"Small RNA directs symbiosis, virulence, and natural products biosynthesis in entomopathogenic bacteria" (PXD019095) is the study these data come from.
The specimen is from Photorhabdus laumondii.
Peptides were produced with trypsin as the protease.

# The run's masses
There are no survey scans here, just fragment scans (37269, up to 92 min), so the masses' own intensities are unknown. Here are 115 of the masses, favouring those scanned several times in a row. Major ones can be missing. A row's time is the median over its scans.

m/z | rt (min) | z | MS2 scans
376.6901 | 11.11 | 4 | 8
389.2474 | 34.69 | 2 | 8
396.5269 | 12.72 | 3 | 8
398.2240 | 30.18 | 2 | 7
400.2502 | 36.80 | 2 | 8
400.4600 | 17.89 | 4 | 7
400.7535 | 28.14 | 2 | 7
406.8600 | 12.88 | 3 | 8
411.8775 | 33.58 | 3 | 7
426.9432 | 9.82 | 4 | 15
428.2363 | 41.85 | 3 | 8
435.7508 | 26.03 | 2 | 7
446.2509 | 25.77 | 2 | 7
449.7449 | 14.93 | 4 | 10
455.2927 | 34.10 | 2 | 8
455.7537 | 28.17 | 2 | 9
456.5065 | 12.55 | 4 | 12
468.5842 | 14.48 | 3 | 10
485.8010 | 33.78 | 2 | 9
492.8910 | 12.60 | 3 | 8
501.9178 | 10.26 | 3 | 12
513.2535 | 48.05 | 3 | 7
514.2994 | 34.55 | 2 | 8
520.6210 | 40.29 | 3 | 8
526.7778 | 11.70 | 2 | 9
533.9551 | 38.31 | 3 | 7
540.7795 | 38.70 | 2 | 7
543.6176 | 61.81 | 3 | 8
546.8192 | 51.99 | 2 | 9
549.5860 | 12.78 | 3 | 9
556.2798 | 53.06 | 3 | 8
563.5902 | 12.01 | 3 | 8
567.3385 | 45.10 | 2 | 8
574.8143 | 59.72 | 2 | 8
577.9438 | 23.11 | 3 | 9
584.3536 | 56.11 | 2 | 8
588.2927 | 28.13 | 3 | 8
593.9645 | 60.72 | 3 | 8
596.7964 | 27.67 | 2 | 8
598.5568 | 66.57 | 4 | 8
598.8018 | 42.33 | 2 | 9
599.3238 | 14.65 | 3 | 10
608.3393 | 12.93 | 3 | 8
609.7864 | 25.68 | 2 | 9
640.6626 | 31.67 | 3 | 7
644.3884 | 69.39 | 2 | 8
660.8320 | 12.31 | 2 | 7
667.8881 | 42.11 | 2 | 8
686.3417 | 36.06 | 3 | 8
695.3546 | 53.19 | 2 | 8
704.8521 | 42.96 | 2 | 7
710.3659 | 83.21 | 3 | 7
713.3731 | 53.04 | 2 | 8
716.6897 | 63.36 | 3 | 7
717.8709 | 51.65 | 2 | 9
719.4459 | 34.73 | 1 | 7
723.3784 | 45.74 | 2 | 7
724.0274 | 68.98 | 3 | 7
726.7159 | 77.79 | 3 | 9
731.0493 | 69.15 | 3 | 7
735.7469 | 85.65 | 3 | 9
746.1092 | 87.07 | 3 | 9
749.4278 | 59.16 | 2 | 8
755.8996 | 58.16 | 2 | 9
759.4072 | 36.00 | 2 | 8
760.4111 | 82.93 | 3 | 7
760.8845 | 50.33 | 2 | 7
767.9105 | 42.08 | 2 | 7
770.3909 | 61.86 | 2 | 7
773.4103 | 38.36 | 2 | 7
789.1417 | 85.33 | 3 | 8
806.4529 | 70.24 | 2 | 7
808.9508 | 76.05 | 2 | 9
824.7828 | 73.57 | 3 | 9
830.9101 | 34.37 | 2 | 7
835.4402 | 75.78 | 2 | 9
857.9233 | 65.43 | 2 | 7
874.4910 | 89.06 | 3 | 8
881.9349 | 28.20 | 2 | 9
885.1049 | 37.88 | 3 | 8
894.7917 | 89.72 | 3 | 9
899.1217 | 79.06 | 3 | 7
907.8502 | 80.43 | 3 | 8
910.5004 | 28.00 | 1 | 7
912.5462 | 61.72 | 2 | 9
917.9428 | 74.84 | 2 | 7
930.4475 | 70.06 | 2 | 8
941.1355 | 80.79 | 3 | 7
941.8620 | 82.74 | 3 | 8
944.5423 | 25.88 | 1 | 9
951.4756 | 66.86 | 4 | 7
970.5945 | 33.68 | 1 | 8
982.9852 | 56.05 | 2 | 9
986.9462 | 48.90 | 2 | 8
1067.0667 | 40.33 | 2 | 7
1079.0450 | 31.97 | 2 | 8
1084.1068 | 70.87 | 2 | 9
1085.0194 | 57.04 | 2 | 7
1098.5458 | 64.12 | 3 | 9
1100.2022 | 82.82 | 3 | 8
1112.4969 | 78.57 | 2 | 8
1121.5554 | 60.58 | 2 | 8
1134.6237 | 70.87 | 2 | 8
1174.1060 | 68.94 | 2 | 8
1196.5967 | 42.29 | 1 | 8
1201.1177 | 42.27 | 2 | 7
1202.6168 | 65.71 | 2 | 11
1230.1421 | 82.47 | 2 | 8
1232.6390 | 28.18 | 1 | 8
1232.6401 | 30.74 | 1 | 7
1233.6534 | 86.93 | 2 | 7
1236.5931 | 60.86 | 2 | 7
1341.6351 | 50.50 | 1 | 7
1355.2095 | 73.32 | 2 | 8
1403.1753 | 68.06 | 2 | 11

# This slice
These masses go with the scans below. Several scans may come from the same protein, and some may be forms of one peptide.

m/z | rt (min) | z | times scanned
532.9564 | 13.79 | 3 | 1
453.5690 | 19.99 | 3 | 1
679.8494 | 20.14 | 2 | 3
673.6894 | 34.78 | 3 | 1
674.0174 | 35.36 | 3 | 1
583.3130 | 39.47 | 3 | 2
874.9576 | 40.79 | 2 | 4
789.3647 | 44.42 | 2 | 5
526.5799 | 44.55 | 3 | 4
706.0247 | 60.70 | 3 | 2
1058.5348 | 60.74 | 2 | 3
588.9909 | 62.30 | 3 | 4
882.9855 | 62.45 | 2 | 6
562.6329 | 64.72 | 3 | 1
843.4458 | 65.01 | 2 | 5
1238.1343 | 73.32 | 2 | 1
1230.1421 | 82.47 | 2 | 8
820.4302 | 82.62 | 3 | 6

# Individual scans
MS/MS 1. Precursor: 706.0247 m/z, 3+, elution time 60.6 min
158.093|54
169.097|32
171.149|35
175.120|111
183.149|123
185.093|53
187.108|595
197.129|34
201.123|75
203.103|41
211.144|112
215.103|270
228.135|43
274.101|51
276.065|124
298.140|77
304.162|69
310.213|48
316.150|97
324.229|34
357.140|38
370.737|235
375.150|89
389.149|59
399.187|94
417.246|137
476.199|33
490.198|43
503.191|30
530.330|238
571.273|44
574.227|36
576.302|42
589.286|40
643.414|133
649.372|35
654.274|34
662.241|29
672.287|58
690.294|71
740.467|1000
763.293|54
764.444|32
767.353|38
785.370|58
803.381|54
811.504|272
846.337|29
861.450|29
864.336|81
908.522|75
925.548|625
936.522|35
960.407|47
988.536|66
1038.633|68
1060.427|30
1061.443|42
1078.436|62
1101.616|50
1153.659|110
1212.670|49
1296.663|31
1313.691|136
Annotated peaks: y(1) +R 175.120 | y(2) +E 304.162 | y(3) +L 417.246 | y(4) +I 530.330 | y(5) +I 643.414 | y(6) +P 740.467 | y(6)^2+ 370.737 | y(7) +A 811.504 | y(8) +N 925.548 | y(9) +I 1038.633 | y(10) +D 1153.659 | y(11) +C(+57.02) 1313.691 | b(2) +DV 215.103 | b(3) +T 316.150 | b(7) 690.294 | b(8) +L 803.381 | b(10) +C(+57.02)D 1078.436 | y(1)-NH3 158.093 | y(8)-NH3 908.522 | y(11)-NH3 1296.663 | b(3)-H2O 298.140 | b(4)-H2O 399.187 | b(7)-H2O 672.287 | b(8)-H2O 785.370 | b(10)-H2O 1060.427 | a(2) 187.108 | int(AP) 169.097 | int(PI-CO) 183.149 | int(TT-H2O) 185.093 | int(VT) 201.123 | int(TT) 203.103 | int(PI) 211.144 | int(IN) 228.135 | int(TGD) 274.101 | int(C(+57.02)D) 276.065 | int(PII) 324.229 | int(TTGD) 375.150 | int(LC(+57.02)D) 389.149 | int(DTLC(+57.02)) 490.198 | int(C(+57.02)DIN) 503.191
Best match: DVTTGDTLC(+57.02)DINAPIILER [confident]
Source protein: Elongation factor G (fusA, Q7N9B2)

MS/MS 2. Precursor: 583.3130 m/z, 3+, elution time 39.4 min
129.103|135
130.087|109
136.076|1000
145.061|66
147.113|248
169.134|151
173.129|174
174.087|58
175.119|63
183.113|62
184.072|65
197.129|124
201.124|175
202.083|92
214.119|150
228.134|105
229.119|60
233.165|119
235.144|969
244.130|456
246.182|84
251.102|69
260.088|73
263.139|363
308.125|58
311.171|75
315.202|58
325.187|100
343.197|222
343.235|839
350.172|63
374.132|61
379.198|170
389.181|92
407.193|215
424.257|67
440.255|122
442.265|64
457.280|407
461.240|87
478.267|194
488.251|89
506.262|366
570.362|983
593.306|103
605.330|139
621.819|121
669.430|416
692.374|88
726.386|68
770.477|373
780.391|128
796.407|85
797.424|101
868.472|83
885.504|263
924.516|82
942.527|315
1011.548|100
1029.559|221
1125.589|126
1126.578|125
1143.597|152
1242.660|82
Annotated peaks: y(1) +K 147.113 | y(2) +V 246.182 | y(3) +P 343.235 | y(4) +N 457.280 | y(5) +L 570.362 | y(6) +V 669.430 | y(7) +T 770.477 | y(8) +D 885.504 | y(9) +G 942.527 | y(10) +S 1029.559 | y(11) +N 1143.597 | y(12) +V 1242.660 | b(2) +VY 263.139 | b(3) +S 350.172 | b(4) +G 407.193 | b(5) +V 506.262 | b(6) +V 605.330 | y(1)-H2O 129.103 | y(1)-NH3 130.087 | y(4)-NH3 440.255 | y(8)-NH3 868.472 | y(9)-H2O 924.516 | y(10)-H2O 1011.548 | y(11)-H2O 1125.589 | y(11)-NH3 1126.578 | b(4)-H2O 389.181 | b(5)-H2O 488.251 | a(2) 235.144 | a(4) 379.198 | a(5) 478.267 | int(SG) 145.061 | int(PV-CO) 169.134 | int(TV-CO) 173.129 | int(NS-CO) 174.087 | int(TV-H2O) 183.113 | int(NS-H2O) 184.072 | int(PV) 197.129 | int(TV) 201.124 | int(NS) 202.083 | int(VN) 214.119 | int(LN) 228.134 | int(SGV) 244.130 | int(YS) 251.102 | int(SGD) 260.088 | int(YSG) 308.125 | int(NPV) 311.171 | int(LNP) 325.187 | int(SGVV) 343.197 | int(NSGD) 374.132 | int(VLNP) 424.257 | imm(Y) 136.076
Best match: VYSGVVNSGDTVLNPVK [confident]
Source protein: Elongation factor G (fusA, Q7N9B2)

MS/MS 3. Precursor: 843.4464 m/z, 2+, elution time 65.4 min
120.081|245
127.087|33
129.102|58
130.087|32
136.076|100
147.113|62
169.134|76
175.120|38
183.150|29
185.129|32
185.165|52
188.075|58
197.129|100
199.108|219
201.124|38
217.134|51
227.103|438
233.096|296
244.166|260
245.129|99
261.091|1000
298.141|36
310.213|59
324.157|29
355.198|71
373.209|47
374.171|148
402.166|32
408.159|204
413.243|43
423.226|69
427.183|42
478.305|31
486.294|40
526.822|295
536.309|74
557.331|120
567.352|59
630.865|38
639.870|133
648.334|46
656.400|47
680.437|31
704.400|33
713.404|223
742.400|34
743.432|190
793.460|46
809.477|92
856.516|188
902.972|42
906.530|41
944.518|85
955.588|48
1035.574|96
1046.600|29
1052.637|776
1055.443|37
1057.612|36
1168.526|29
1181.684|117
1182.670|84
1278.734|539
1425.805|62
Annotated peaks: y(1) +K 147.113 | y(2) +P 244.166 | y(3) +E 373.209 | y(4) +I 486.294 | y(5) +A 557.331 | y(6) +V 656.400 | y(7) +S 743.432 | y(8) +I 856.516 | y(9) +V 955.588 | y(10) +P 1052.637 | y(10)^2+ 526.822 | y(11) +E 1181.684 | y(12) +P 1278.734 | y(12)^2+ 639.870 | y(13) +F 1425.805 | y(13)^2+ 713.404 | b(2) +ME 261.091 | b(3) +F 408.159 | y(1)-H2O 129.102 | y(1)-NH3 130.087 | y(3)-H2O 355.198 | y(12)-H2O^2+ 630.865 | y(13)-H2O^2+ 704.400 | a(2) 233.096 | int(PV-CO) 169.134 | int(AI) 185.129 | int(PV) 197.129 | int(PE-CO) 199.108 | int(IS) 201.124 | int(FP-CO) 217.134 | int(PE) 227.103 | int(FP) 245.129 | int(PVI) 310.213 | int(PEP) 324.157 | int(EFP) 374.171 | int(VAIE) 413.243 | int(PEPV) 423.226 | int(PEPVI) 536.309 | int(PVISVA) 567.352 | imm(F) 120.081 | y(11) 13C 1182.670
Best match: MEFPEPVISVAIEPK [confident]
Source protein: Elongation factor G (fusA, Q7N9B2)

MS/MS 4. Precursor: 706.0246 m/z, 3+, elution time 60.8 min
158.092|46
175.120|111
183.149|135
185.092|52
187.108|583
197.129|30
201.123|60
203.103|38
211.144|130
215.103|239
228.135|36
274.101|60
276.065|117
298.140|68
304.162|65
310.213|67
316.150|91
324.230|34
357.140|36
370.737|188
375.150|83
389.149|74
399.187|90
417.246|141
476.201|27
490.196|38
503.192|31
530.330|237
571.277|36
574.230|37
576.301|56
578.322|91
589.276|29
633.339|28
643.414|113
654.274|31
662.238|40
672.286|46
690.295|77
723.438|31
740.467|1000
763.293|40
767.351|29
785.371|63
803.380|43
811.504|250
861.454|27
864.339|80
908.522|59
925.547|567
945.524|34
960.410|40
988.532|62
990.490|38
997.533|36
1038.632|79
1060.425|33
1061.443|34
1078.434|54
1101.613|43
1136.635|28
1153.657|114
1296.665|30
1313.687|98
Same precursor as scan 1 and at about the same time. The peaks in common include that scan's y(5), y(6), y(6)^2+, y(7), y(8), y(9), y(10) and y(11).
Annotated peaks: y(1) +R 175.120 | y(2) +E 304.162 | y(3) +L 417.246 | y(4) +I 530.330 | y(5) +I 643.414 | y(6) +P 740.467 | y(6)^2+ 370.737 | y(7) +A 811.504 | y(8) +N 925.547 | y(9) +I 1038.632 | y(10) +D 1153.657 | y(11) +C(+57.02) 1313.687 | b(2) +DV 215.103 | b(3) +T 316.150 | b(7) 690.295 | b(8) +L 803.380 | b(10) +C(+57.02)D 1078.434 | y(1)-NH3 158.092 | y(6)-NH3 723.438 | y(8)-NH3 908.522 | y(10)-NH3 1136.635 | y(11)-NH3 1296.665 | b(3)-H2O 298.140 | b(4)-H2O 399.187 | b(7)-H2O 672.286 | b(8)-H2O 785.371 | b(10)-H2O 1060.425 | a(2) 187.108 | int(PI-CO) 183.149 | int(TT-H2O) 185.092 | int(VT) 201.123 | int(TT) 203.103 | int(PI) 211.144 | int(IN) 228.135 | int(TGD) 274.101 | int(C(+57.02)D) 276.065 | int(PII) 324.230 | int(TTGD) 375.150 | int(LC(+57.02)D) 389.149 | int(DTLC(+57.02)) 490.196 | int(C(+57.02)DIN) 503.192 | b(10)-H2O 13C 1061.443
Best match: DVTTGDTLC(+57.02)DINAPIILER [confident]
Source protein: Elongation factor G (fusA, Q7N9B2)

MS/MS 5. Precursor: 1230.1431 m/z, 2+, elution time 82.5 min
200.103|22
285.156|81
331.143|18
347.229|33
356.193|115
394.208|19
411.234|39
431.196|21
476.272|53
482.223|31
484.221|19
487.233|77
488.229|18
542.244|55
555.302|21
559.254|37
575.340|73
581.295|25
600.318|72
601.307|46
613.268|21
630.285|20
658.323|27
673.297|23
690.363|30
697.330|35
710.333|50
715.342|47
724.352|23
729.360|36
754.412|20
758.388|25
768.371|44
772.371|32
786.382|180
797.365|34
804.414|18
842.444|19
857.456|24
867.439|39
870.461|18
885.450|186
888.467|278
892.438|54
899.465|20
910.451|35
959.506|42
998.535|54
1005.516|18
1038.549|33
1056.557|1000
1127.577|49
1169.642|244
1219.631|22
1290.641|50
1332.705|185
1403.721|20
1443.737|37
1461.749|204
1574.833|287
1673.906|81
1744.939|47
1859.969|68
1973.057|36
Annotated peaks: y(3) +SIK 347.229 | y(4) +E 476.272 | y(5) +V 575.340 | y(6) +D 690.363 | y(8) +PT 888.467 | y(9) +A 959.506 | y(10) +P 1056.557 | y(11) +L 1169.642 | y(12) +Y 1332.705 | y(13) +E 1461.749 | y(14) +I 1574.833 | y(15) +V 1673.906 | y(16) +A 1744.939 | y(17) +D 1859.969 | y(18) +L 1973.057 | b(3) +GVQ 285.156 | b(4) +A 356.193 | b(5) +M 487.233 | b(6) +L 600.318 | b(7) +D 715.342 | b(8) +A 786.382 | b(9) +V 885.450 | b(10) +I 998.535 | b(11) +E 1127.577 | b(12) +Y 1290.641 | b(13) +L 1403.721 | y(8)-H2O 870.461 | y(10)-H2O 1038.549 | y(13)-H2O 1443.737 | b(7)-H2O 697.330 | b(8)-H2O 768.371 | b(9)-H2O 867.439 | a(8) 758.388 | a(9) 857.456 | int(QA) 200.103 | int(QAM) 331.143 | int(AMLD) 431.196 | int(PAPTD) 482.223 | int(PTDVE) 542.244 | int(PAPTDV) 581.295 | b(5) 13C 488.229
Best match: GVQAMLDAVIEYLPAPTDVESIK [confident]
Source protein: Elongation factor G (fusA, Q7N9B2)

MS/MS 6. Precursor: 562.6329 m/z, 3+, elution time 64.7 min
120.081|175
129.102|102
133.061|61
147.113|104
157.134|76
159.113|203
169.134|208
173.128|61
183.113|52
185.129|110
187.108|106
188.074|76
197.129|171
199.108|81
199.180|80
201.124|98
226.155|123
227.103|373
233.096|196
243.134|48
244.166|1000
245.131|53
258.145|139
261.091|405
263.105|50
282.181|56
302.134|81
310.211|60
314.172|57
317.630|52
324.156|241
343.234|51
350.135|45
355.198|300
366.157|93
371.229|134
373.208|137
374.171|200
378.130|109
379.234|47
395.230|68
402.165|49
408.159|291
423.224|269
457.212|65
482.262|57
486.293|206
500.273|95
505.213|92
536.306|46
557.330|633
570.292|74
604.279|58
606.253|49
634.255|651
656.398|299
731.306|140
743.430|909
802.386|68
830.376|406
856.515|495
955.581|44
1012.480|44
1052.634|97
The same neutral mass as scan 3, in a different charge state. Recurring here: scan 3's y(3), y(4), y(5), y(6), y(7), y(8), y(9) and y(10).
Annotated peaks: y(1) +K 147.113 | y(2) +P 244.166 | y(3) +E 373.208 | y(3)^2+ 187.108 | y(4) +I 486.293 | y(5) +A 557.330 | y(6) +V 656.398 | y(7) +S 743.430 | y(8) +I 856.515 | y(9) +V 955.581 | y(10) +P 1052.634 | b(2) +ME 261.091 | b(3) +F 408.159 | b(4) +P 505.213 | b(5) +E 634.255 | b(6) +P 731.306 | b(7) +V 830.376 | y(1)-H2O 129.102 | y(2)-H2O 226.155 | y(3)-H2O 355.198 | b(9)-H2O 1012.480 | a(2) 233.096 | a(5) 606.253 | a(7) 802.386 | int(AI-CO) 157.134 | int(PV-CO) 169.134 | int(IS-CO) 173.128 | int(IS-H2O) 183.113 | int(AI) 185.129 | int(PV) 197.129 | int(PE-CO) 199.108 | int(IS) 201.124 | int(PE) 227.103 | int(IE) 243.134 | int(FP) 245.131 | int(SVA) 258.145 | int(PVI) 310.211 | int(AIE) 314.172 | int(PEP) 324.156 | int(ISVA) 371.229 | int(EFP) 374.171 | int(PEPV) 423.224 | int(PEPVI) 536.306 | imm(F) 120.081
Best match: MEFPEPVISVAIEPK [confident]
Source protein: Elongation factor G (fusA, Q7N9B2)

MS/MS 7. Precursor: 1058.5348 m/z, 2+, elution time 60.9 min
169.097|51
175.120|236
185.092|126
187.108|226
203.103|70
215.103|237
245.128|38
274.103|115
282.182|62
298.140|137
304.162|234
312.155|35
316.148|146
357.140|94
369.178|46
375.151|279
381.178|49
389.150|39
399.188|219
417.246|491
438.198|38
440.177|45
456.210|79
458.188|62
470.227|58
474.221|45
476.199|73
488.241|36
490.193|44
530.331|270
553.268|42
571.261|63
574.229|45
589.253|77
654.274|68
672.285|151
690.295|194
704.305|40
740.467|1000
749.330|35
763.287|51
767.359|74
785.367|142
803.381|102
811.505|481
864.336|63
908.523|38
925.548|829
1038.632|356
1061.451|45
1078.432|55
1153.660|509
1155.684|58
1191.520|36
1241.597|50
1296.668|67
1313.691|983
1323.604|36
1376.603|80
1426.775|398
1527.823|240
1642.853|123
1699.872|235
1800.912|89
The same neutral mass as scan 1, in a different charge state and at about the same time. Shared peaks include scan 1's y(3), y(4), y(6), y(7), y(8), y(9), y(10) and y(11).
Annotated peaks: y(1) +R 175.120 | y(2) +E 304.162 | y(3) +L 417.246 | y(4) +I 530.331 | y(6) +PI 740.467 | y(7) +A 811.505 | y(8) +N 925.548 | y(9) +I 1038.632 | y(10) +D 1153.660 | y(11) +C(+57.02) 1313.691 | y(12) +L 1426.775 | y(13) +T 1527.823 | y(14) +D 1642.853 | y(16) +TG 1800.912 | b(2) +DV 215.103 | b(3) +T 316.148 | b(5) +TG 474.221 | b(6) +D 589.253 | b(7) +T 690.295 | b(8) +L 803.381 | b(10) +C(+57.02)D 1078.432 | b(11) +I 1191.520 | b(13) +NA 1376.603 | y(8)-NH3 908.523 | y(11)-NH3 1296.668 | b(3)-H2O 298.140 | b(4)-H2O 399.188 | b(5)-H2O 456.210 | b(7)-H2O 672.285 | b(8)-H2O 785.367 | a(2) 187.108 | int(AP) 169.097 | int(TT-H2O) 185.092 | int(TT) 203.103 | int(TGD) 274.103 | int(API) 282.182 | int(TTGD) 375.151 | int(LC(+57.02)D) 389.150 | int(DTLC(+57.02)) 490.193
Best match: DVTTGDTLC(+57.02)DINAPIILER [confident]
Source protein: Elongation factor G (fusA, Q7N9B2)

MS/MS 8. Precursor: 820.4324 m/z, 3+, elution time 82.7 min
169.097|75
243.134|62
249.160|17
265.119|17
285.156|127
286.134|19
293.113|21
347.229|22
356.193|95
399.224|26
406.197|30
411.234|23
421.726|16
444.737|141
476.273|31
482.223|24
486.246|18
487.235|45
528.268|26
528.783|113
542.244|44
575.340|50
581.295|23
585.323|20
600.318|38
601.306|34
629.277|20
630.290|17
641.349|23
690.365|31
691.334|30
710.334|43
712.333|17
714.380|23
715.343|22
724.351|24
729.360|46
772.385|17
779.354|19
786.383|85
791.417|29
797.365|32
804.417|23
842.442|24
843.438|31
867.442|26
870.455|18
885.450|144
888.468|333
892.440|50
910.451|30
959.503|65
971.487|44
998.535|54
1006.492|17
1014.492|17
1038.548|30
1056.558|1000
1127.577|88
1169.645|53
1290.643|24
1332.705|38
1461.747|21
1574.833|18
Same neutral mass as scan 5, in a different charge state and at about the same time. The peaks in common include scan 5's y(6), y(8), y(9), y(10), y(11), y(12), y(13) and y(14).
Annotated peaks: y(3) +SIK 347.229 | y(4) +E 476.273 | y(5) +V 575.340 | y(6) +D 690.365 | y(7) +T 791.417 | y(8) +P 888.468 | y(8)^2+ 444.737 | y(9) +A 959.503 | y(10) +P 1056.558 | y(10)^2+ 528.783 | y(11) +L 1169.645 | y(11)^2+ 585.323 | y(12) +Y 1332.705 | y(13) +E 1461.747 | y(14) +I 1574.833 | b(3) +GVQ 285.156 | b(4) +A 356.193 | b(5) +M 487.235 | b(6) +L 600.318 | b(7) +D 715.343 | b(8) +A 786.383 | b(9) +V 885.450 | b(10) +I 998.535 | b(11) +E 1127.577 | b(12) +Y 1290.643 | y(8)-H2O 870.455 | y(10)-H2O 1038.548 | b(9)-H2O 867.442 | int(PA) 169.097 | int(IE) 243.134 | int(EY-CO) 265.119 | int(DAV) 286.134 | int(EY) 293.113 | int(LDAV) 399.224 | int(IEY) 406.197 | int(PAPTD) 482.223 | int(PTDVE) 542.244 | int(PAPTDV) 581.295 | int(PTDVES) 629.277 | int(PTDVES) 13C 630.290
Best match: GVQAMLDAVIEYLPAPTDVESIK [confident]
Source protein: Elongation factor G (fusA, Q7N9B2)

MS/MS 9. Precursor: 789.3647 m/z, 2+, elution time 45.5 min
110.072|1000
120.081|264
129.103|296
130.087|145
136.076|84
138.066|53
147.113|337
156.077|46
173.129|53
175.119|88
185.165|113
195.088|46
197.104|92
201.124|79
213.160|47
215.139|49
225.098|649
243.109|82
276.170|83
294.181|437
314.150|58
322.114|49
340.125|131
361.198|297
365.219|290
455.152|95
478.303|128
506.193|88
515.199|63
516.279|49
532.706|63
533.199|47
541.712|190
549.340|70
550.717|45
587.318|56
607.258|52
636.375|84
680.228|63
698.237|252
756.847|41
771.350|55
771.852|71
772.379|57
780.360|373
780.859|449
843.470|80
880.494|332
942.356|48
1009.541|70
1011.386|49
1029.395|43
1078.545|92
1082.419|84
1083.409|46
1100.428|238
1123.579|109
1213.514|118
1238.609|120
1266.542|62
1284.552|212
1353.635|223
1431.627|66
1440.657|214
Annotated peaks: y(1) +K 147.113 | y(2) +F 294.181 | y(3) +A 365.219 | y(4) +L 478.303 | y(5) +A 549.340 | y(6) +S 636.375 | y(8) +PF 880.494 | y(9) +E 1009.541 | y(10) +N 1123.579 | y(11) +D 1238.609 | y(12) +D 1353.635 | y(13) +S 1440.657 | b(2) +HS 225.098 | b(3) +D 340.125 | b(4) +D 455.152 | b(6) +NE 698.237 | b(8) +PF 942.356 | b(9) +S 1029.395 | b(9)^2+ 515.199 | b(10) +A 1100.428 | b(10)^2+ 550.717 | b(11) +L 1213.514 | b(11)^2+ 607.258 | b(12) +A 1284.552 | b(13) +F 1431.627 | y(1)-H2O 129.103 | y(1)-NH3 130.087 | y(2)-H2O 276.170 | b(3)-H2O 322.114 | b(6)-H2O 680.228 | b(9)-H2O 1011.386 | b(9)-H2O^2+ 506.193 | b(10)-H2O 1082.419 | b(10)-NH3 1083.409 | b(10)-H2O^2+ 541.712 | b(12)-H2O 1266.542 | a(2) 197.104 | p-H2O^2+ 780.360 | p-NH3^2+ 780.859 | int(PFSAL) 516.279 | int(PFSALA) 587.318 | imm(H) 110.072 | imm(F) 120.081
Best match: HSDDNEPFSALAFK [confident]
Source protein: Elongation factor G (fusA, Q7N9B2)

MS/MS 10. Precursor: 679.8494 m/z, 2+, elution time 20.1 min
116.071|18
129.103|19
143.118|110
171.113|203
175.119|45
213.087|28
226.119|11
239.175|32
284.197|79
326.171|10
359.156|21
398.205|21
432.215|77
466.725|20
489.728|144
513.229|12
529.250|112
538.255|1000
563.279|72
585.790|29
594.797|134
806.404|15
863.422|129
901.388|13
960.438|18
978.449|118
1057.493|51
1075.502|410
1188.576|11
Annotated peaks: y(1) +R 175.119 | y(5) 563.279 | y(7) +KD 806.404 | y(8) +G 863.422 | y(8)^2+ 432.215 | y(9) +D 978.449 | y(9)^2+ 489.728 | y(10) +P 1075.502 | y(10)^2+ 538.255 | y(11) +L 1188.576 | y(11)^2+ 594.797 | b(2) +GI 171.113 | b(3) +L 284.197 | y(9)-H2O 960.438 | y(10)-H2O 1057.493 | y(10)-H2O^2+ 529.250 | y(11)-H2O^2+ 585.790 | a(2) 143.118 | int(PD) 213.087 | int(LPD) 326.171 | int(PDGK) 398.205 | int(PDGKD) 513.229
Best match: GILPDGKDTSAER [confident]
Source protein: Elongation factor G (fusA, Q7N9B2)

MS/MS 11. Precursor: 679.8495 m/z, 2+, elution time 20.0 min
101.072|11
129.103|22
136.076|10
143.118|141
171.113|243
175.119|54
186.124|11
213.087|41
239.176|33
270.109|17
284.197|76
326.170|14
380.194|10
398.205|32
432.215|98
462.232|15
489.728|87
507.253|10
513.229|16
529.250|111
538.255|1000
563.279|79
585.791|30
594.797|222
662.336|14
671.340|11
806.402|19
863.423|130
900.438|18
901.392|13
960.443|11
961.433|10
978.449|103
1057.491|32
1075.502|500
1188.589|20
Same precursor as scan 10 and at about the same time. Recurring here: scan 10's y(8), y(8)^2+, y(9), y(9)^2+, y(10), y(10)^2+, y(11) and y(11)^2+.
Annotated peaks: y(1) +R 175.119 | y(4) +SAE 462.232 | y(5) +T 563.279 | y(7) +KD 806.402 | y(8) +G 863.423 | y(8)^2+ 432.215 | y(9) +D 978.449 | y(9)^2+ 489.728 | y(10) +P 1075.502 | y(10)^2+ 538.255 | y(11) +L 1188.589 | y(11)^2+ 594.797 | b(2) +GI 171.113 | b(3) +L 284.197 | y(9)-H2O 960.443 | y(10)-H2O 1057.491 | y(10)-H2O^2+ 529.250 | y(11)-H2O^2+ 585.791 | a(2) 143.118 | p-NH3^2+ 671.340 | int(GK) 186.124 | int(PD) 213.087 | int(PDG) 270.109 | int(LPD) 326.170 | int(PDGK) 398.205 | int(PDGKD) 513.229 | y(9)-H2O 13C 961.433
Best match: GILPDGKDTSAER [confident]
Source protein: Elongation factor G (fusA, Q7N9B2)

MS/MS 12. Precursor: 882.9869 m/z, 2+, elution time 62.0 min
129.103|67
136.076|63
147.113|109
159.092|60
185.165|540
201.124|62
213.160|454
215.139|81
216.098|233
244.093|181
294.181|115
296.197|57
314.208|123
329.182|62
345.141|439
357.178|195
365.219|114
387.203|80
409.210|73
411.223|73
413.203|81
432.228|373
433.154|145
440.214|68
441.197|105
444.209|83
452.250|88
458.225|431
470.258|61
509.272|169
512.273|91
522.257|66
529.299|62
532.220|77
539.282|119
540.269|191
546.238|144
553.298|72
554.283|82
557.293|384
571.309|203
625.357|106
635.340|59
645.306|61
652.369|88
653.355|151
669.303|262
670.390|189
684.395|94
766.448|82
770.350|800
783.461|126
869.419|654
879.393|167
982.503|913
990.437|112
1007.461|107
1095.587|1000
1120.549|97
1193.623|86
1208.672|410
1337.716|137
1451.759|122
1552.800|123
Annotated peaks: y(1) +K 147.113 | y(2) +F 294.181 | y(3) +A 365.219 | y(4) +S 452.250 | y(5) +G 509.272 | y(6) +C(+57.02) 669.303 | y(7) +T 770.350 | y(8) +V 869.419 | y(9) +L 982.503 | y(10) +I 1095.587 | y(11) +I 1208.672 | y(12) +E 1337.716 | y(13) +N 1451.759 | y(14) +T 1552.800 | b(2) +VL 213.160 | b(3) +T 314.208 | b(5) +NE 557.293 | b(7) +II 783.461 | y(1)-H2O 129.103 | b(3)-H2O 296.197 | b(4)-NH3 411.223 | b(5)-H2O 539.282 | b(5)-NH3 540.269 | b(6)-H2O 652.369 | b(6)-NH3 653.355 | a(2) 185.165 | a(5) 529.299 | int(VT) 201.124 | int(LT) 215.139 | int(TN) 216.098 | int(NE) 244.093 | int(LTN) 329.182 | int(TNE) 345.141 | int(NEI) 357.178 | int(LTNE) 458.225 | int(NEII) 470.258
Best match: VLTNEIILVTC(+57.02)GSAFK [confident]
Source protein: Elongation factor G (fusA, Q7N9B2)

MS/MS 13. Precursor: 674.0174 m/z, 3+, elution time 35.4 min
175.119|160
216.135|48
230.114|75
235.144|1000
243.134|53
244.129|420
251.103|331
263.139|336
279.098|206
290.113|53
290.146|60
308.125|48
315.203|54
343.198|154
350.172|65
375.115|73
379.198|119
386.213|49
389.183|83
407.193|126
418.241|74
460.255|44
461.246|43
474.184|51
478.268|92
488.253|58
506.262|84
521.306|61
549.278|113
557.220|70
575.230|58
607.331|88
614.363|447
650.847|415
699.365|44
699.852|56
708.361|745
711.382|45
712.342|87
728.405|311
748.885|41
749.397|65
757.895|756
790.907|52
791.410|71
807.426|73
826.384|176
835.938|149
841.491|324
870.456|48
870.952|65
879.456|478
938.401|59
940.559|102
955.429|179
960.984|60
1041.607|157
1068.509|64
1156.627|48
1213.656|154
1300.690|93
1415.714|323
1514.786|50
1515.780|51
Relative to scan 2, the neutral mass is about 272.11 Da heavier. Recurring here: scan 2's b(2), b(3), b(4) and b(5). Moved by the same mass: that scan's y(11) to 1415.714 (y(13) here), y(12) to 1514.786 (y(14) here).
Annotated peaks: y(1) +R 175.119 | y(2) +D 290.146 | y(3) +K 418.241 | y(5) +PV 614.363 | y(6) +N 728.405 | y(7) +L 841.491 | y(8) +V 940.559 | y(9) +T 1041.607 | y(9)^2+ 521.306 | y(10) +D 1156.627 | y(11) +G 1213.656 | y(11)^2+ 607.331 | y(12) +S 1300.690 | y(12)^2+ 650.847 | y(13) +N(+0.98) 1415.714 | y(13)^2+ 708.361 | y(14) +V 1514.786 | y(14)^2+ 757.895 | y(15)^2+ +V 807.426 | y(16)^2+ +G 835.938 | y(17)^2+ +S 879.456 | y(18)^2+ +Y 960.984 | b(2) +VY 263.139 | b(3) +S 350.172 | b(4) +G 407.193 | b(5) +V 506.262 | y(6)-NH3 711.382 | y(13)-NH3^2+ 699.852 | y(14)-H2O^2+ 748.885 | y(17)-H2O^2+ 870.456 | b(4)-H2O 389.183 | b(5)-H2O 488.253 | a(2) 235.144 | a(4) 379.198 | a(5) 478.268 | int(KD-CO) 216.135 | int(KD) 244.129 | int(YS) 251.103 | int(YSG-H2O) 290.113 | int(YSG) 308.125 | int(VKD) 343.198 | int(N(+0.98)SGD) 375.115 | y(14)-H2O^2+ 13C 749.397 | y(17)-H2O^2+ 13C 870.952 | y(14) 13C 1515.780
Best match: VYSGVVN(+0.98)SGDTVLNPVKDR [confident]
Source protein: Elongation factor G (fusA, Q7N9B2)

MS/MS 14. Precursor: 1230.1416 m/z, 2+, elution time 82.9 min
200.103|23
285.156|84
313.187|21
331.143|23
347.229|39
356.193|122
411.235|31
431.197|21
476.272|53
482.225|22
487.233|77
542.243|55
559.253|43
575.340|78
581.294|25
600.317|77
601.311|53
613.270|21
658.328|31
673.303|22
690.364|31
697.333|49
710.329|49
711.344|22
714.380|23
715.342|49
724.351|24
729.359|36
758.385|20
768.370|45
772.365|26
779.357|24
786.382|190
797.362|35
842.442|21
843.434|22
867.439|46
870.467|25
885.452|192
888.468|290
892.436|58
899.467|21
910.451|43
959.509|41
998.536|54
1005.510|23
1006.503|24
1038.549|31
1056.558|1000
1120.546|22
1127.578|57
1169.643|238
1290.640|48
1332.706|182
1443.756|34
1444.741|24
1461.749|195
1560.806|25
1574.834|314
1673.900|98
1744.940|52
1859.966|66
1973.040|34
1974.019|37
Same precursor as scan 5 and at about the same time. The peaks in common include that scan's y(11), y(12), y(13), y(14), y(15), y(16), y(17) and y(18).
Annotated peaks: y(3) +SIK 347.229 | y(4) +E 476.272 | y(5) +V 575.340 | y(6) +D 690.364 | y(8) +PT 888.468 | y(9) +A 959.509 | y(10) +P 1056.558 | y(11) +L 1169.643 | y(12) +Y 1332.706 | y(13) +E 1461.749 | y(14) +I 1574.834 | y(15) +V 1673.900 | y(16) +A 1744.940 | y(17) +D 1859.966 | y(18) +L 1973.040 | b(3) +GVQ 285.156 | b(4) +A 356.193 | b(5) +M 487.233 | b(6) +L 600.317 | b(7) +D 715.342 | b(8) +A 786.382 | b(9) +V 885.452 | b(10) +I 998.536 | b(11) +E 1127.578 | b(12) +Y 1290.640 | y(10)-H2O 1038.549 | b(7)-H2O 697.333 | b(8)-H2O 768.370 | b(9)-H2O 867.439 | a(8) 758.385 | int(QA) 200.103 | int(QAM) 331.143 | int(AMLD) 431.197 | int(PAPTD) 482.225 | int(PTDVE) 542.243 | int(PAPTDV) 581.294 | b(6) 13C 601.311 | y(18) 13C 1974.019
Best match: GVQAMLDAVIEYLPAPTDVESIK [confident]
Source protein: Elongation factor G (fusA, Q7N9B2)

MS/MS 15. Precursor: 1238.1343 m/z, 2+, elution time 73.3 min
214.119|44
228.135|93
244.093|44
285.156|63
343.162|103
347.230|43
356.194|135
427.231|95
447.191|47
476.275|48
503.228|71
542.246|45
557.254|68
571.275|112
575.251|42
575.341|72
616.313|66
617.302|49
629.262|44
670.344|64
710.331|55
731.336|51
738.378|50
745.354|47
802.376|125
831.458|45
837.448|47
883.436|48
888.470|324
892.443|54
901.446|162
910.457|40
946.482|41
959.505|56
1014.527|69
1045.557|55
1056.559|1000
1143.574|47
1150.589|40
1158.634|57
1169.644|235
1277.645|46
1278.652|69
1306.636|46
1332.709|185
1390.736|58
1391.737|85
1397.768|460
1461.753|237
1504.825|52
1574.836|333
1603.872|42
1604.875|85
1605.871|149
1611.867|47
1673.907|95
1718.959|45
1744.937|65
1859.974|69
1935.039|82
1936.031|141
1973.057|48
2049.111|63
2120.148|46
Compared with scan 8, the neutral mass is about 15.98 Da heavier. Recurring here: scan 8's y(5), y(8), y(9), y(10), y(11), y(12), y(13) and y(14). Shifted by that mass: that scan's b(7) to 731.336, b(8) to 802.376, b(9) to 901.446, b(10) to 1014.527, b(11) to 1143.574.
Annotated peaks: y(3) +SIK 347.230 | y(4) +E 476.275 | y(5) +V 575.341 | y(8) +PTD 888.470 | y(9) +A 959.505 | y(10) +P 1056.559 | y(11) +L 1169.644 | y(12) +Y 1332.709 | y(13) +E 1461.753 | y(14) +I 1574.836 | y(15) +V 1673.907 | y(15)^2+ 837.448 | y(16) +A 1744.937 | y(17) +D 1859.974 | y(18) +L 1973.057 | b(3) +GVQ 285.156 | b(4) +A 356.194 | b(5) +M(+15.99) 503.228 | b(6) +L 616.313 | b(7) +D 731.336 | b(8) +A 802.376 | b(9) +V 901.446 | b(10) +I 1014.527 | b(11) +E 1143.574 | b(12) +Y 1306.636 | b(8)-CH4SO 738.378 | b(9)-H2O 883.436 | b(19)-CH4SO 1936.031 | a(12) 1278.652 | int(VQ) 228.135 | int(AM(+15.99)LD) 447.191 | int(PTDVE) 542.246
Best match: GVQAM(+15.99)LDAVIEYLPAPTDVESIK [confident]
Source protein: Elongation factor G (fusA, Q7N9B2)

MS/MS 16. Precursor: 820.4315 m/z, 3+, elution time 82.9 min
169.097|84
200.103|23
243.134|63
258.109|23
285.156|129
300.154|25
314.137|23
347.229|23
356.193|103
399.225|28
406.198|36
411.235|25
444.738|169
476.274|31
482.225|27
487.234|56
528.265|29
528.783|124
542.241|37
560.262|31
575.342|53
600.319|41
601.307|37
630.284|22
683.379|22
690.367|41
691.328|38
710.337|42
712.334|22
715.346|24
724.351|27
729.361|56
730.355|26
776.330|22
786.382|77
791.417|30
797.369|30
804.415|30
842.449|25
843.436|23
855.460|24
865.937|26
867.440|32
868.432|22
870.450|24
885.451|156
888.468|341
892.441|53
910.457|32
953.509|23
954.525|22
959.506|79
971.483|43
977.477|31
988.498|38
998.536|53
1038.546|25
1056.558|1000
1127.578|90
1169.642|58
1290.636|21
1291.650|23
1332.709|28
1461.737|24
Same neutral mass as scan 5, at another charge and at about the same time. The peaks in common include scan 5's y(5), y(6), y(8), y(9), y(10), y(11), y(12) and y(13).
Annotated peaks: y(3) +SIK 347.229 | y(4) +E 476.274 | y(5) +V 575.342 | y(6) +D 690.367 | y(7) +T 791.417 | y(8) +P 888.468 | y(8)^2+ 444.738 | y(9) +A 959.506 | y(10) +P 1056.558 | y(10)^2+ 528.783 | y(11) +L 1169.642 | y(12) +Y 1332.709 | y(13) +E 1461.737 | b(3) +GVQ 285.156 | b(4) +A 356.193 | b(5) +M 487.234 | b(6) +L 600.319 | b(7) +D 715.346 | b(8) +A 786.382 | b(9) +V 885.451 | b(10) +I 998.536 | b(11) +E 1127.578 | b(12) +Y 1290.636 | y(8)-H2O 870.450 | y(10)-H2O 1038.546 | b(9)-H2O 867.440 | b(9)-NH3 868.432 | int(PA) 169.097 | int(QA) 200.103 | int(IE) 243.134 | int(LDA) 300.154 | int(PTD) 314.137 | int(LDAV) 399.225 | int(IEY) 406.198 | int(PAPTD) 482.225 | int(PTDVE) 542.241 | b(12) 13C 1291.650
Best match: GVQAMLDAVIEYLPAPTDVESIK [confident]
Source protein: Elongation factor G (fusA, Q7N9B2)

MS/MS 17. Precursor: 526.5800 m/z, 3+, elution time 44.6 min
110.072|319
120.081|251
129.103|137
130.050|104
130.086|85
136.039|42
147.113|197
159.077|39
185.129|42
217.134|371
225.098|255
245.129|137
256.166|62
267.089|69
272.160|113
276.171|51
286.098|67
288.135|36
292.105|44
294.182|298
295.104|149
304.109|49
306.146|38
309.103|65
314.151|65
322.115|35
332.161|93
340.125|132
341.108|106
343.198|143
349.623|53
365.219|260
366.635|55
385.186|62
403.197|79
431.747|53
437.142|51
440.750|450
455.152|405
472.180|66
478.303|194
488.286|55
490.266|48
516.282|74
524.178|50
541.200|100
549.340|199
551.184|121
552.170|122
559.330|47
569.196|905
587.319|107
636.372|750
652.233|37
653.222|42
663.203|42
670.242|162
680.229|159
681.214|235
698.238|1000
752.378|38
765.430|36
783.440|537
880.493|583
Same neutral mass as scan 9, in a different charge state. The peaks in common include scan 9's b(6), y(1), y(2), y(3), y(4), y(5), y(6) and y(8).
Annotated peaks: y(1) +K 147.113 | y(2) +F 294.182 | y(3) +A 365.219 | y(4) +L 478.303 | y(5) +A 549.340 | y(6) +S 636.372 | y(7) +F 783.440 | y(8) +P 880.493 | y(8)^2+ 440.750 | b(2) +HS 225.098 | b(3) +D 340.125 | b(4) +D 455.152 | b(5) +N 569.196 | b(6) +E 698.238 | b(6)^2+ 349.623 | y(1)-H2O 129.103 | y(1)-NH3 130.086 | y(2)-H2O 276.171 | y(7)-H2O 765.430 | y(8)-H2O^2+ 431.747 | b(3)-H2O 322.115 | b(4)-H2O 437.142 | b(5)-H2O 551.184 | b(5)-NH3 552.170 | b(6)-H2O 680.229 | b(6)-NH3 681.214 | b(6)-NH3^2+ 341.108 | a(5) 541.200 | a(6) 670.242 | int(SA) 159.077 | int(AL) 185.129 | int(PF-CO) 217.134 | int(PF) 245.129 | int(ALA) 256.166 | int(SAL) 272.160 | int(FSA-H2O) 288.135 | int(FSA) 306.146 | int(PFS-H2O) 314.151 | int(PFS) 332.161 | int(SALA) 343.198 | int(PFSA) 403.197 | int(PFSAL) 516.282 | int(PFSALA) 587.319 | imm(H) 110.072 | imm(F) 120.081
Best match: HSDDNEPFSALAFK [confident]
Source protein: Elongation factor G (fusA, Q7N9B2)

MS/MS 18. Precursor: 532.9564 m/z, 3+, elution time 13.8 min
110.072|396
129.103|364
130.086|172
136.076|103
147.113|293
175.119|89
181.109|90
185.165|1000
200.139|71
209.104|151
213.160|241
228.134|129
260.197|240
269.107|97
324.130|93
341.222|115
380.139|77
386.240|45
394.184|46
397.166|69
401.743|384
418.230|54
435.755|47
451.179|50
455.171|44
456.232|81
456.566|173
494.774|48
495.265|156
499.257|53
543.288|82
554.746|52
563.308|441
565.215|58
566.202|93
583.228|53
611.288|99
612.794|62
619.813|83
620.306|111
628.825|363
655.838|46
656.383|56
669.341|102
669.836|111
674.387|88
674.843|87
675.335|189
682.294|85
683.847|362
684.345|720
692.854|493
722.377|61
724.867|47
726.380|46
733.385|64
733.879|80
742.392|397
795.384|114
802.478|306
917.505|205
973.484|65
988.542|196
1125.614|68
Annotated peaks: y(1) +K 147.113 | y(2) +I 260.197 | y(5) +REE 674.387 | y(6) +K 802.478 | y(6)^2+ 401.743 | y(7) +N(+0.98) 917.505 | y(8) +A 988.542 | y(8)^2+ 494.774 | y(9) +H 1125.614 | y(9)^2+ 563.308 | y(10)^2+ +M 628.825 | y(11)^2+ +Q 692.854 | y(12)^2+ +V 742.392 | y(12)^3+ 495.265 | b(2) +IV 213.160 | b(3) +Q 341.222 | b(7) 795.384 | b(11)^2+ 669.341 | y(1)-H2O 129.103 | y(1)-NH3 130.086 | y(10)-H2O^2+ 619.813 | y(10)-NH3^2+ 620.306 | y(11)-H2O^2+ 683.847 | y(11)-NH3^2+ 684.345 | y(12)-H2O^2+ 733.385 | y(12)-NH3^2+ 733.879 | a(2) 185.165 | int(HA-CO) 181.109 | int(VQ-CO) 200.139 | int(HA) 209.104 | int(VQ) 228.134 | int(MH) 269.107 | int(HAN(+0.98)) 324.130 | int(QMH) 397.166 | int(MHAN(+0.98)) 455.171 | int(KREE) 543.288 | imm(H) 110.072 | b(11)^2+ 13C 669.836
Best match: IVQMHAN(+0.98)KREEIK [fairly confident]
Source protein: Elongation factor G (fusA, Q7N9B2)

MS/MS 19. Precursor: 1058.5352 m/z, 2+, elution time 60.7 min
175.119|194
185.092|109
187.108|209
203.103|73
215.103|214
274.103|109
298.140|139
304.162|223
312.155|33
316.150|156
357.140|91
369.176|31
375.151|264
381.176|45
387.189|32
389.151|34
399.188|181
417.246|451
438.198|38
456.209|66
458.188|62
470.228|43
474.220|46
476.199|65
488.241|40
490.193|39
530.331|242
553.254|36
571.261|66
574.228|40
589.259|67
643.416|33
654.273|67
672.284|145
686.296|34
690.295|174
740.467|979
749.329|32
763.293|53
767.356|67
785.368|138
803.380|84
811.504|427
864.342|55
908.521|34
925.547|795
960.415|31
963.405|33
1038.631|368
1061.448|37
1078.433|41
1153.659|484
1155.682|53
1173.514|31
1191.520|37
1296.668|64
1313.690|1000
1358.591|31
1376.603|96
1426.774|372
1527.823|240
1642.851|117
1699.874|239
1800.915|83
Same precursor as scan 7 and at about the same time. The peaks in common include that scan's y(8), y(9), y(10), y(11), y(12), y(13), y(14) and y(16).
Annotated peaks: y(1) +R 175.119 | y(2) +E 304.162 | y(3) +L 417.246 | y(4) +I 530.331 | y(5) +I 643.416 | y(6) +P 740.467 | y(7) +A 811.504 | y(8) +N 925.547 | y(9) +I 1038.631 | y(10) +D 1153.659 | y(11) +C(+57.02) 1313.690 | y(12) +L 1426.774 | y(13) +T 1527.823 | y(14) +D 1642.851 | y(16) +TG 1800.915 | b(2) +DV 215.103 | b(3) +T 316.150 | b(5) +TG 474.220 | b(7) +DT 690.295 | b(8) +L 803.380 | b(9) +C(+57.02) 963.405 | b(10) +D 1078.433 | b(11) +I 1191.520 | b(13) +NA 1376.603 | y(8)-NH3 908.521 | y(11)-NH3 1296.668 | b(3)-H2O 298.140 | b(4)-H2O 399.188 | b(5)-H2O 456.209 | b(7)-H2O 672.284 | b(8)-H2O 785.368 | b(11)-H2O 1173.514 | b(13)-H2O 1358.591 | a(2) 187.108 | int(TT-H2O) 185.092 | int(TT) 203.103 | int(TGD) 274.103 | int(TTGD) 375.151 | int(GDTL) 387.189 | int(LC(+57.02)D) 389.151 | int(DTLC(+57.02)) 490.193
Best match: DVTTGDTLC(+57.02)DINAPIILER [confident]
Source protein: Elongation factor G (fusA, Q7N9B2)

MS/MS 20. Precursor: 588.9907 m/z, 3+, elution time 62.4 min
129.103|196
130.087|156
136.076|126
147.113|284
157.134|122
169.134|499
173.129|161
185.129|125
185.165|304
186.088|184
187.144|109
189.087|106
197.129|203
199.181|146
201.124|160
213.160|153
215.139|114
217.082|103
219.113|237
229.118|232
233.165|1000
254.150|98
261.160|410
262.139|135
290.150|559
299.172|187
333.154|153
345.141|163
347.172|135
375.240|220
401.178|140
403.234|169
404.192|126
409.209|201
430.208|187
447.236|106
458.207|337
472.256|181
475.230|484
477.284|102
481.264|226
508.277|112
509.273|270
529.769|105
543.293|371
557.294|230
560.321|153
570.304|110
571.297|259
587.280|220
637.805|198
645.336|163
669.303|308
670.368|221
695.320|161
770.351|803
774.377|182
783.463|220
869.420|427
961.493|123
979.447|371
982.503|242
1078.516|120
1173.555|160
The same neutral mass as scan 12, in a different charge state and at about the same time. The peaks in common include that scan's b(5), b(7), y(1), y(5), y(6), y(7), y(8) and y(9).
Annotated peaks: y(1) +K 147.113 | y(5) 509.273 | y(6) +C(+57.02) 669.303 | y(7) +T 770.351 | y(8) +V 869.420 | y(9) +L 982.503 | b(2) +VL 213.160 | b(5) +TNE 557.294 | b(7) +II 783.463 | y(1)-H2O 129.103 | y(1)-NH3 130.087 | a(2) 185.165 | int(TNE) 345.141
Best match: VLTNEIILVTC(+57.02)GSAFK [confident]
Source protein: Elongation factor G (fusA, Q7N9B2)

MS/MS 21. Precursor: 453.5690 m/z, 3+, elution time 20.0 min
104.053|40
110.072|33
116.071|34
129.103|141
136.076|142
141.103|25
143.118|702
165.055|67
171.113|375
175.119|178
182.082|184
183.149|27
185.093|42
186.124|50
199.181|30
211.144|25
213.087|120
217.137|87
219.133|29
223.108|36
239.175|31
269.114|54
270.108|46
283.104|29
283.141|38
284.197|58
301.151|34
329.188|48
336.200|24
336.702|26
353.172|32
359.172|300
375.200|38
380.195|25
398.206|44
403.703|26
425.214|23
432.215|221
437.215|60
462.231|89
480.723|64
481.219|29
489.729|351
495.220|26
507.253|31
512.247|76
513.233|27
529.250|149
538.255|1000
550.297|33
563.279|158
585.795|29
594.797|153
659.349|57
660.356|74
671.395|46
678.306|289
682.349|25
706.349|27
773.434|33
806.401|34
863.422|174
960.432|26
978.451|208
Same neutral mass as scan 11, at another charge and at about the same time. The peaks in common include scan 11's y(5), y(7), y(8), y(8)^2+, y(9), y(9)^2+, y(10)^2+ and y(11)^2+.
Annotated peaks: y(1) +R 175.119 | y(3) +AE 375.200 | y(4) +S 462.231 | y(5) +T 563.279 | y(6) +D 678.306 | y(7) +K 806.401 | y(7)^2+ 403.703 | y(8) +G 863.422 | y(8)^2+ 432.215 | y(9) +D 978.451 | y(9)^2+ 489.729 | y(10)^2+ +P 538.255 | y(10)^3+ 359.172 | y(11)^2+ +L 594.797 | b(2) +GI 171.113 | b(3) +L 284.197 | y(4)-NH3^2+ 223.108 | y(9)-H2O 960.432 | y(9)-H2O^2+ 480.723 | y(9)-NH3^2+ 481.219 | y(10)-H2O^2+ 529.250 | y(11)-H2O^2+ 585.795 | a(2) 143.118 | int(LP-CO) 183.149 | int(PD-CO) 185.093 | int(GK) 186.124 | int(LP) 211.144 | int(PD) 213.087 | int(PDG) 270.108 | int(DGK) 301.151 | int(PDGK) 398.206 | int(PDGKD) 513.233
Best match: GILPDGKDTSAER [confident]
Source protein: Elongation factor G (fusA, Q7N9B2)

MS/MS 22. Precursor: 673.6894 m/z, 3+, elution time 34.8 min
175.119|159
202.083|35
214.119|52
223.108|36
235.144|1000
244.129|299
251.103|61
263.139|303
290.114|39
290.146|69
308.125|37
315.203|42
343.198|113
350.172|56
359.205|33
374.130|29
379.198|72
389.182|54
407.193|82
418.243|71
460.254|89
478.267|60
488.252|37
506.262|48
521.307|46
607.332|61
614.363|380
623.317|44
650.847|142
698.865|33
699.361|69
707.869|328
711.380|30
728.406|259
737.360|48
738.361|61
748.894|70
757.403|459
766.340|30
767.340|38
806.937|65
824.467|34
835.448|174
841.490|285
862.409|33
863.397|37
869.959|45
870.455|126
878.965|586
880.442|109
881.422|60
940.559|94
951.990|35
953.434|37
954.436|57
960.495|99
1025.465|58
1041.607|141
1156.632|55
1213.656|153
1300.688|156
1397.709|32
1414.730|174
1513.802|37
Against scan 13, this peptide measures about 0.98 Da lighter. Recurring here: scan 13's y(8), y(9), y(9)^2+, y(10), y(11), y(11)^2+, y(12) and y(12)^2+. Shifted by that mass, divided by the ion's charge: that scan's y(13) to 1414.730, y(13)^2+ to 707.869, y(14) to 1513.802, y(14)^2+ to 757.403, y(15)^2+ to 806.937.
Annotated peaks: y(1) +R 175.119 | y(2) +D 290.146 | y(3) +K 418.243 | y(5) +PV 614.363 | y(6) +N 728.406 | y(7) +L 841.490 | y(8) +V 940.559 | y(9) +T 1041.607 | y(9)^2+ 521.307 | y(10) +D 1156.632 | y(11) +G 1213.656 | y(11)^2+ 607.332 | y(12) +S 1300.688 | y(12)^2+ 650.847 | y(13) +N 1414.730 | y(13)^2+ 707.869 | y(14) +V 1513.802 | y(14)^2+ 757.403 | y(15)^2+ +V 806.937 | y(16)^2+ +G 835.448 | y(17)^2+ +S 878.965 | y(18)^2+ +Y 960.495 | b(2) +VY 263.139 | b(3) +S 350.172 | b(4) +G 407.193 | b(5) +V 506.262 | y(6)-NH3 711.380 | y(7)-NH3 824.467 | y(13)-NH3 1397.709 | y(13)-H2O^2+ 698.865 | y(13)-NH3^2+ 699.361 | y(14)-NH3^2+ 748.894 | y(17)-H2O^2+ 869.959 | y(17)-NH3^2+ 870.455 | y(18)-NH3^2+ 951.990 | b(4)-H2O 389.182 | b(5)-H2O 488.252 | a(2) 235.144 | a(4) 379.198 | a(5) 478.267 | int(NS) 202.083 | int(VN) 214.119 | int(YS-CO) 223.108 | int(KD) 244.129 | int(YS) 251.103 | int(YSG-H2O) 290.114 | int(YSG) 308.125 | int(VKD) 343.198 | int(NSGD) 374.130
Best match: VYSGVVNSGDTVLNPVKDR [confident]
Source protein: Elongation factor G (fusA, Q7N9B2)
Probable second peptide in the scan: QEEHIELIASENYTSPR/3 at m/z 672.66, with y(3) 359.205 | y(4) 460.254 | y(5) 623.317 | y(6) 737.360 | b(6) 766.340 | y(8) 953.434

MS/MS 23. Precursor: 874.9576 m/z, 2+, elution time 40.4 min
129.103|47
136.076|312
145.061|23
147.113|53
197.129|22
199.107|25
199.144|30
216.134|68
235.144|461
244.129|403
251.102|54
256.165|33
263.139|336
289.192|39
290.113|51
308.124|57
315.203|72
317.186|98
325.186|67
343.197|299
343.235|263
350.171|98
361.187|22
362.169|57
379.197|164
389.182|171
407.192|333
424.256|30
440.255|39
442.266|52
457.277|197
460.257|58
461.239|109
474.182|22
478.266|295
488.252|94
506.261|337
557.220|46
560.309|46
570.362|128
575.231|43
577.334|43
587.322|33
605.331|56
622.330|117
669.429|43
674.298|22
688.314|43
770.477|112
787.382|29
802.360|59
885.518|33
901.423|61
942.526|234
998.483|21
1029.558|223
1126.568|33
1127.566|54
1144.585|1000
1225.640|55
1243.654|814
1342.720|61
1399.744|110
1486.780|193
Against scan 2, the neutral mass is about 0.98 Da heavier. Shared peaks include that scan's y(1), y(3), y(4), y(5), y(6), y(7), y(9) and y(10). Moved by the same mass: that scan's y(11) to 1144.585, y(12) to 1243.654.
Annotated peaks: y(1) +K 147.113 | y(3) +PV 343.235 | y(4) +N 457.277 | y(5) +L 570.362 | y(6) +V 669.429 | y(7) +T 770.477 | y(9) +GD 942.526 | y(10) +S 1029.558 | y(11) +N(+0.98) 1144.585 | y(12) +V 1243.654 | y(12)^2+ 622.330 | y(13) +V 1342.720 | y(14) +G 1399.744 | y(15) +S 1486.780 | b(2) +VY 263.139 | b(3) +S 350.171 | b(4) +G 407.192 | b(5) +V 506.261 | b(6) +V 605.331 | y(1)-H2O 129.103 | y(4)-NH3 440.255 | y(11)-H2O 1126.568 | y(11)-NH3 1127.566 | y(12)-H2O 1225.640 | b(4)-H2O 389.182 | b(5)-H2O 488.252 | b(6)-H2O 587.322 | a(2) 235.144 | a(4) 379.197 | a(5) 478.266 | a(6) 577.334 | int(SG) 145.061 | int(PV) 197.129 | int(VV) 199.144 | int(SGV) 244.129 | int(YS) 251.102 | int(GVV) 256.165 | int(YSG-H2O) 290.113 | int(YSG) 308.124 | int(LNP) 325.186 | int(SGVV) 343.197 | int(VLNP) 424.256 | imm(Y) 136.076
Best match: VYSGVVN(+0.98)SGDTVLNPVK [confident]
Source protein: Elongation factor G (fusA, Q7N9B2)

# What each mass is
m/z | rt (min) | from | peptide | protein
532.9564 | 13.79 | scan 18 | IVQMHAN(+0.98)KREEIK | fusA
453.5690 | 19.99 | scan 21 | GILPDGKDTSAER | fusA
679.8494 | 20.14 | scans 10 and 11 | GILPDGKDTSAER | fusA
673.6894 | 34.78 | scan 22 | VYSGVVNSGDTVLNPVKDR | fusA
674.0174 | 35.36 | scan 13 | VYSGVVN(+0.98)SGDTVLNPVKDR | fusA
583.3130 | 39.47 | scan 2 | VYSGVVNSGDTVLNPVK | fusA
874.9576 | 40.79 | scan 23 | VYSGVVN(+0.98)SGDTVLNPVK | fusA
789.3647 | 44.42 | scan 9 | HSDDNEPFSALAFK | fusA
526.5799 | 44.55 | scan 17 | HSDDNEPFSALAFK | fusA
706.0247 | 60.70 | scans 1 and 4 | DVTTGDTLC(+57.02)DINAPIILER | fusA
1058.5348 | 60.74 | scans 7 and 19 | DVTTGDTLC(+57.02)DINAPIILER | fusA
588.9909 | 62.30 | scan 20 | VLTNEIILVTC(+57.02)GSAFK | fusA
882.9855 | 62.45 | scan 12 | VLTNEIILVTC(+57.02)GSAFK | fusA
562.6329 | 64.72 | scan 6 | MEFPEPVISVAIEPK | fusA
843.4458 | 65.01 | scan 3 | MEFPEPVISVAIEPK | fusA
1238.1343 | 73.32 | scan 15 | GVQAM(+15.99)LDAVIEYLPAPTDVESIK | fusA
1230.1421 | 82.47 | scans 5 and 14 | GVQAMLDAVIEYLPAPTDVESIK | fusA
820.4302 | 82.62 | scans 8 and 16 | GVQAMLDAVIEYLPAPTDVESIK | fusA

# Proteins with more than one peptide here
- Scans 1, 2, 3, 4, 5, 6, 7, 8, 9, 10, 11, 12, 13, 14, 15, 16, 17, 18, 19, 20, 21, 22 and 23: 9 peptides of Elongation factor G (fusA, Q7N9B2). These scans cover residues 256-271, 274-323, 338-356, 363-375 and 390-423 of its 702 residues.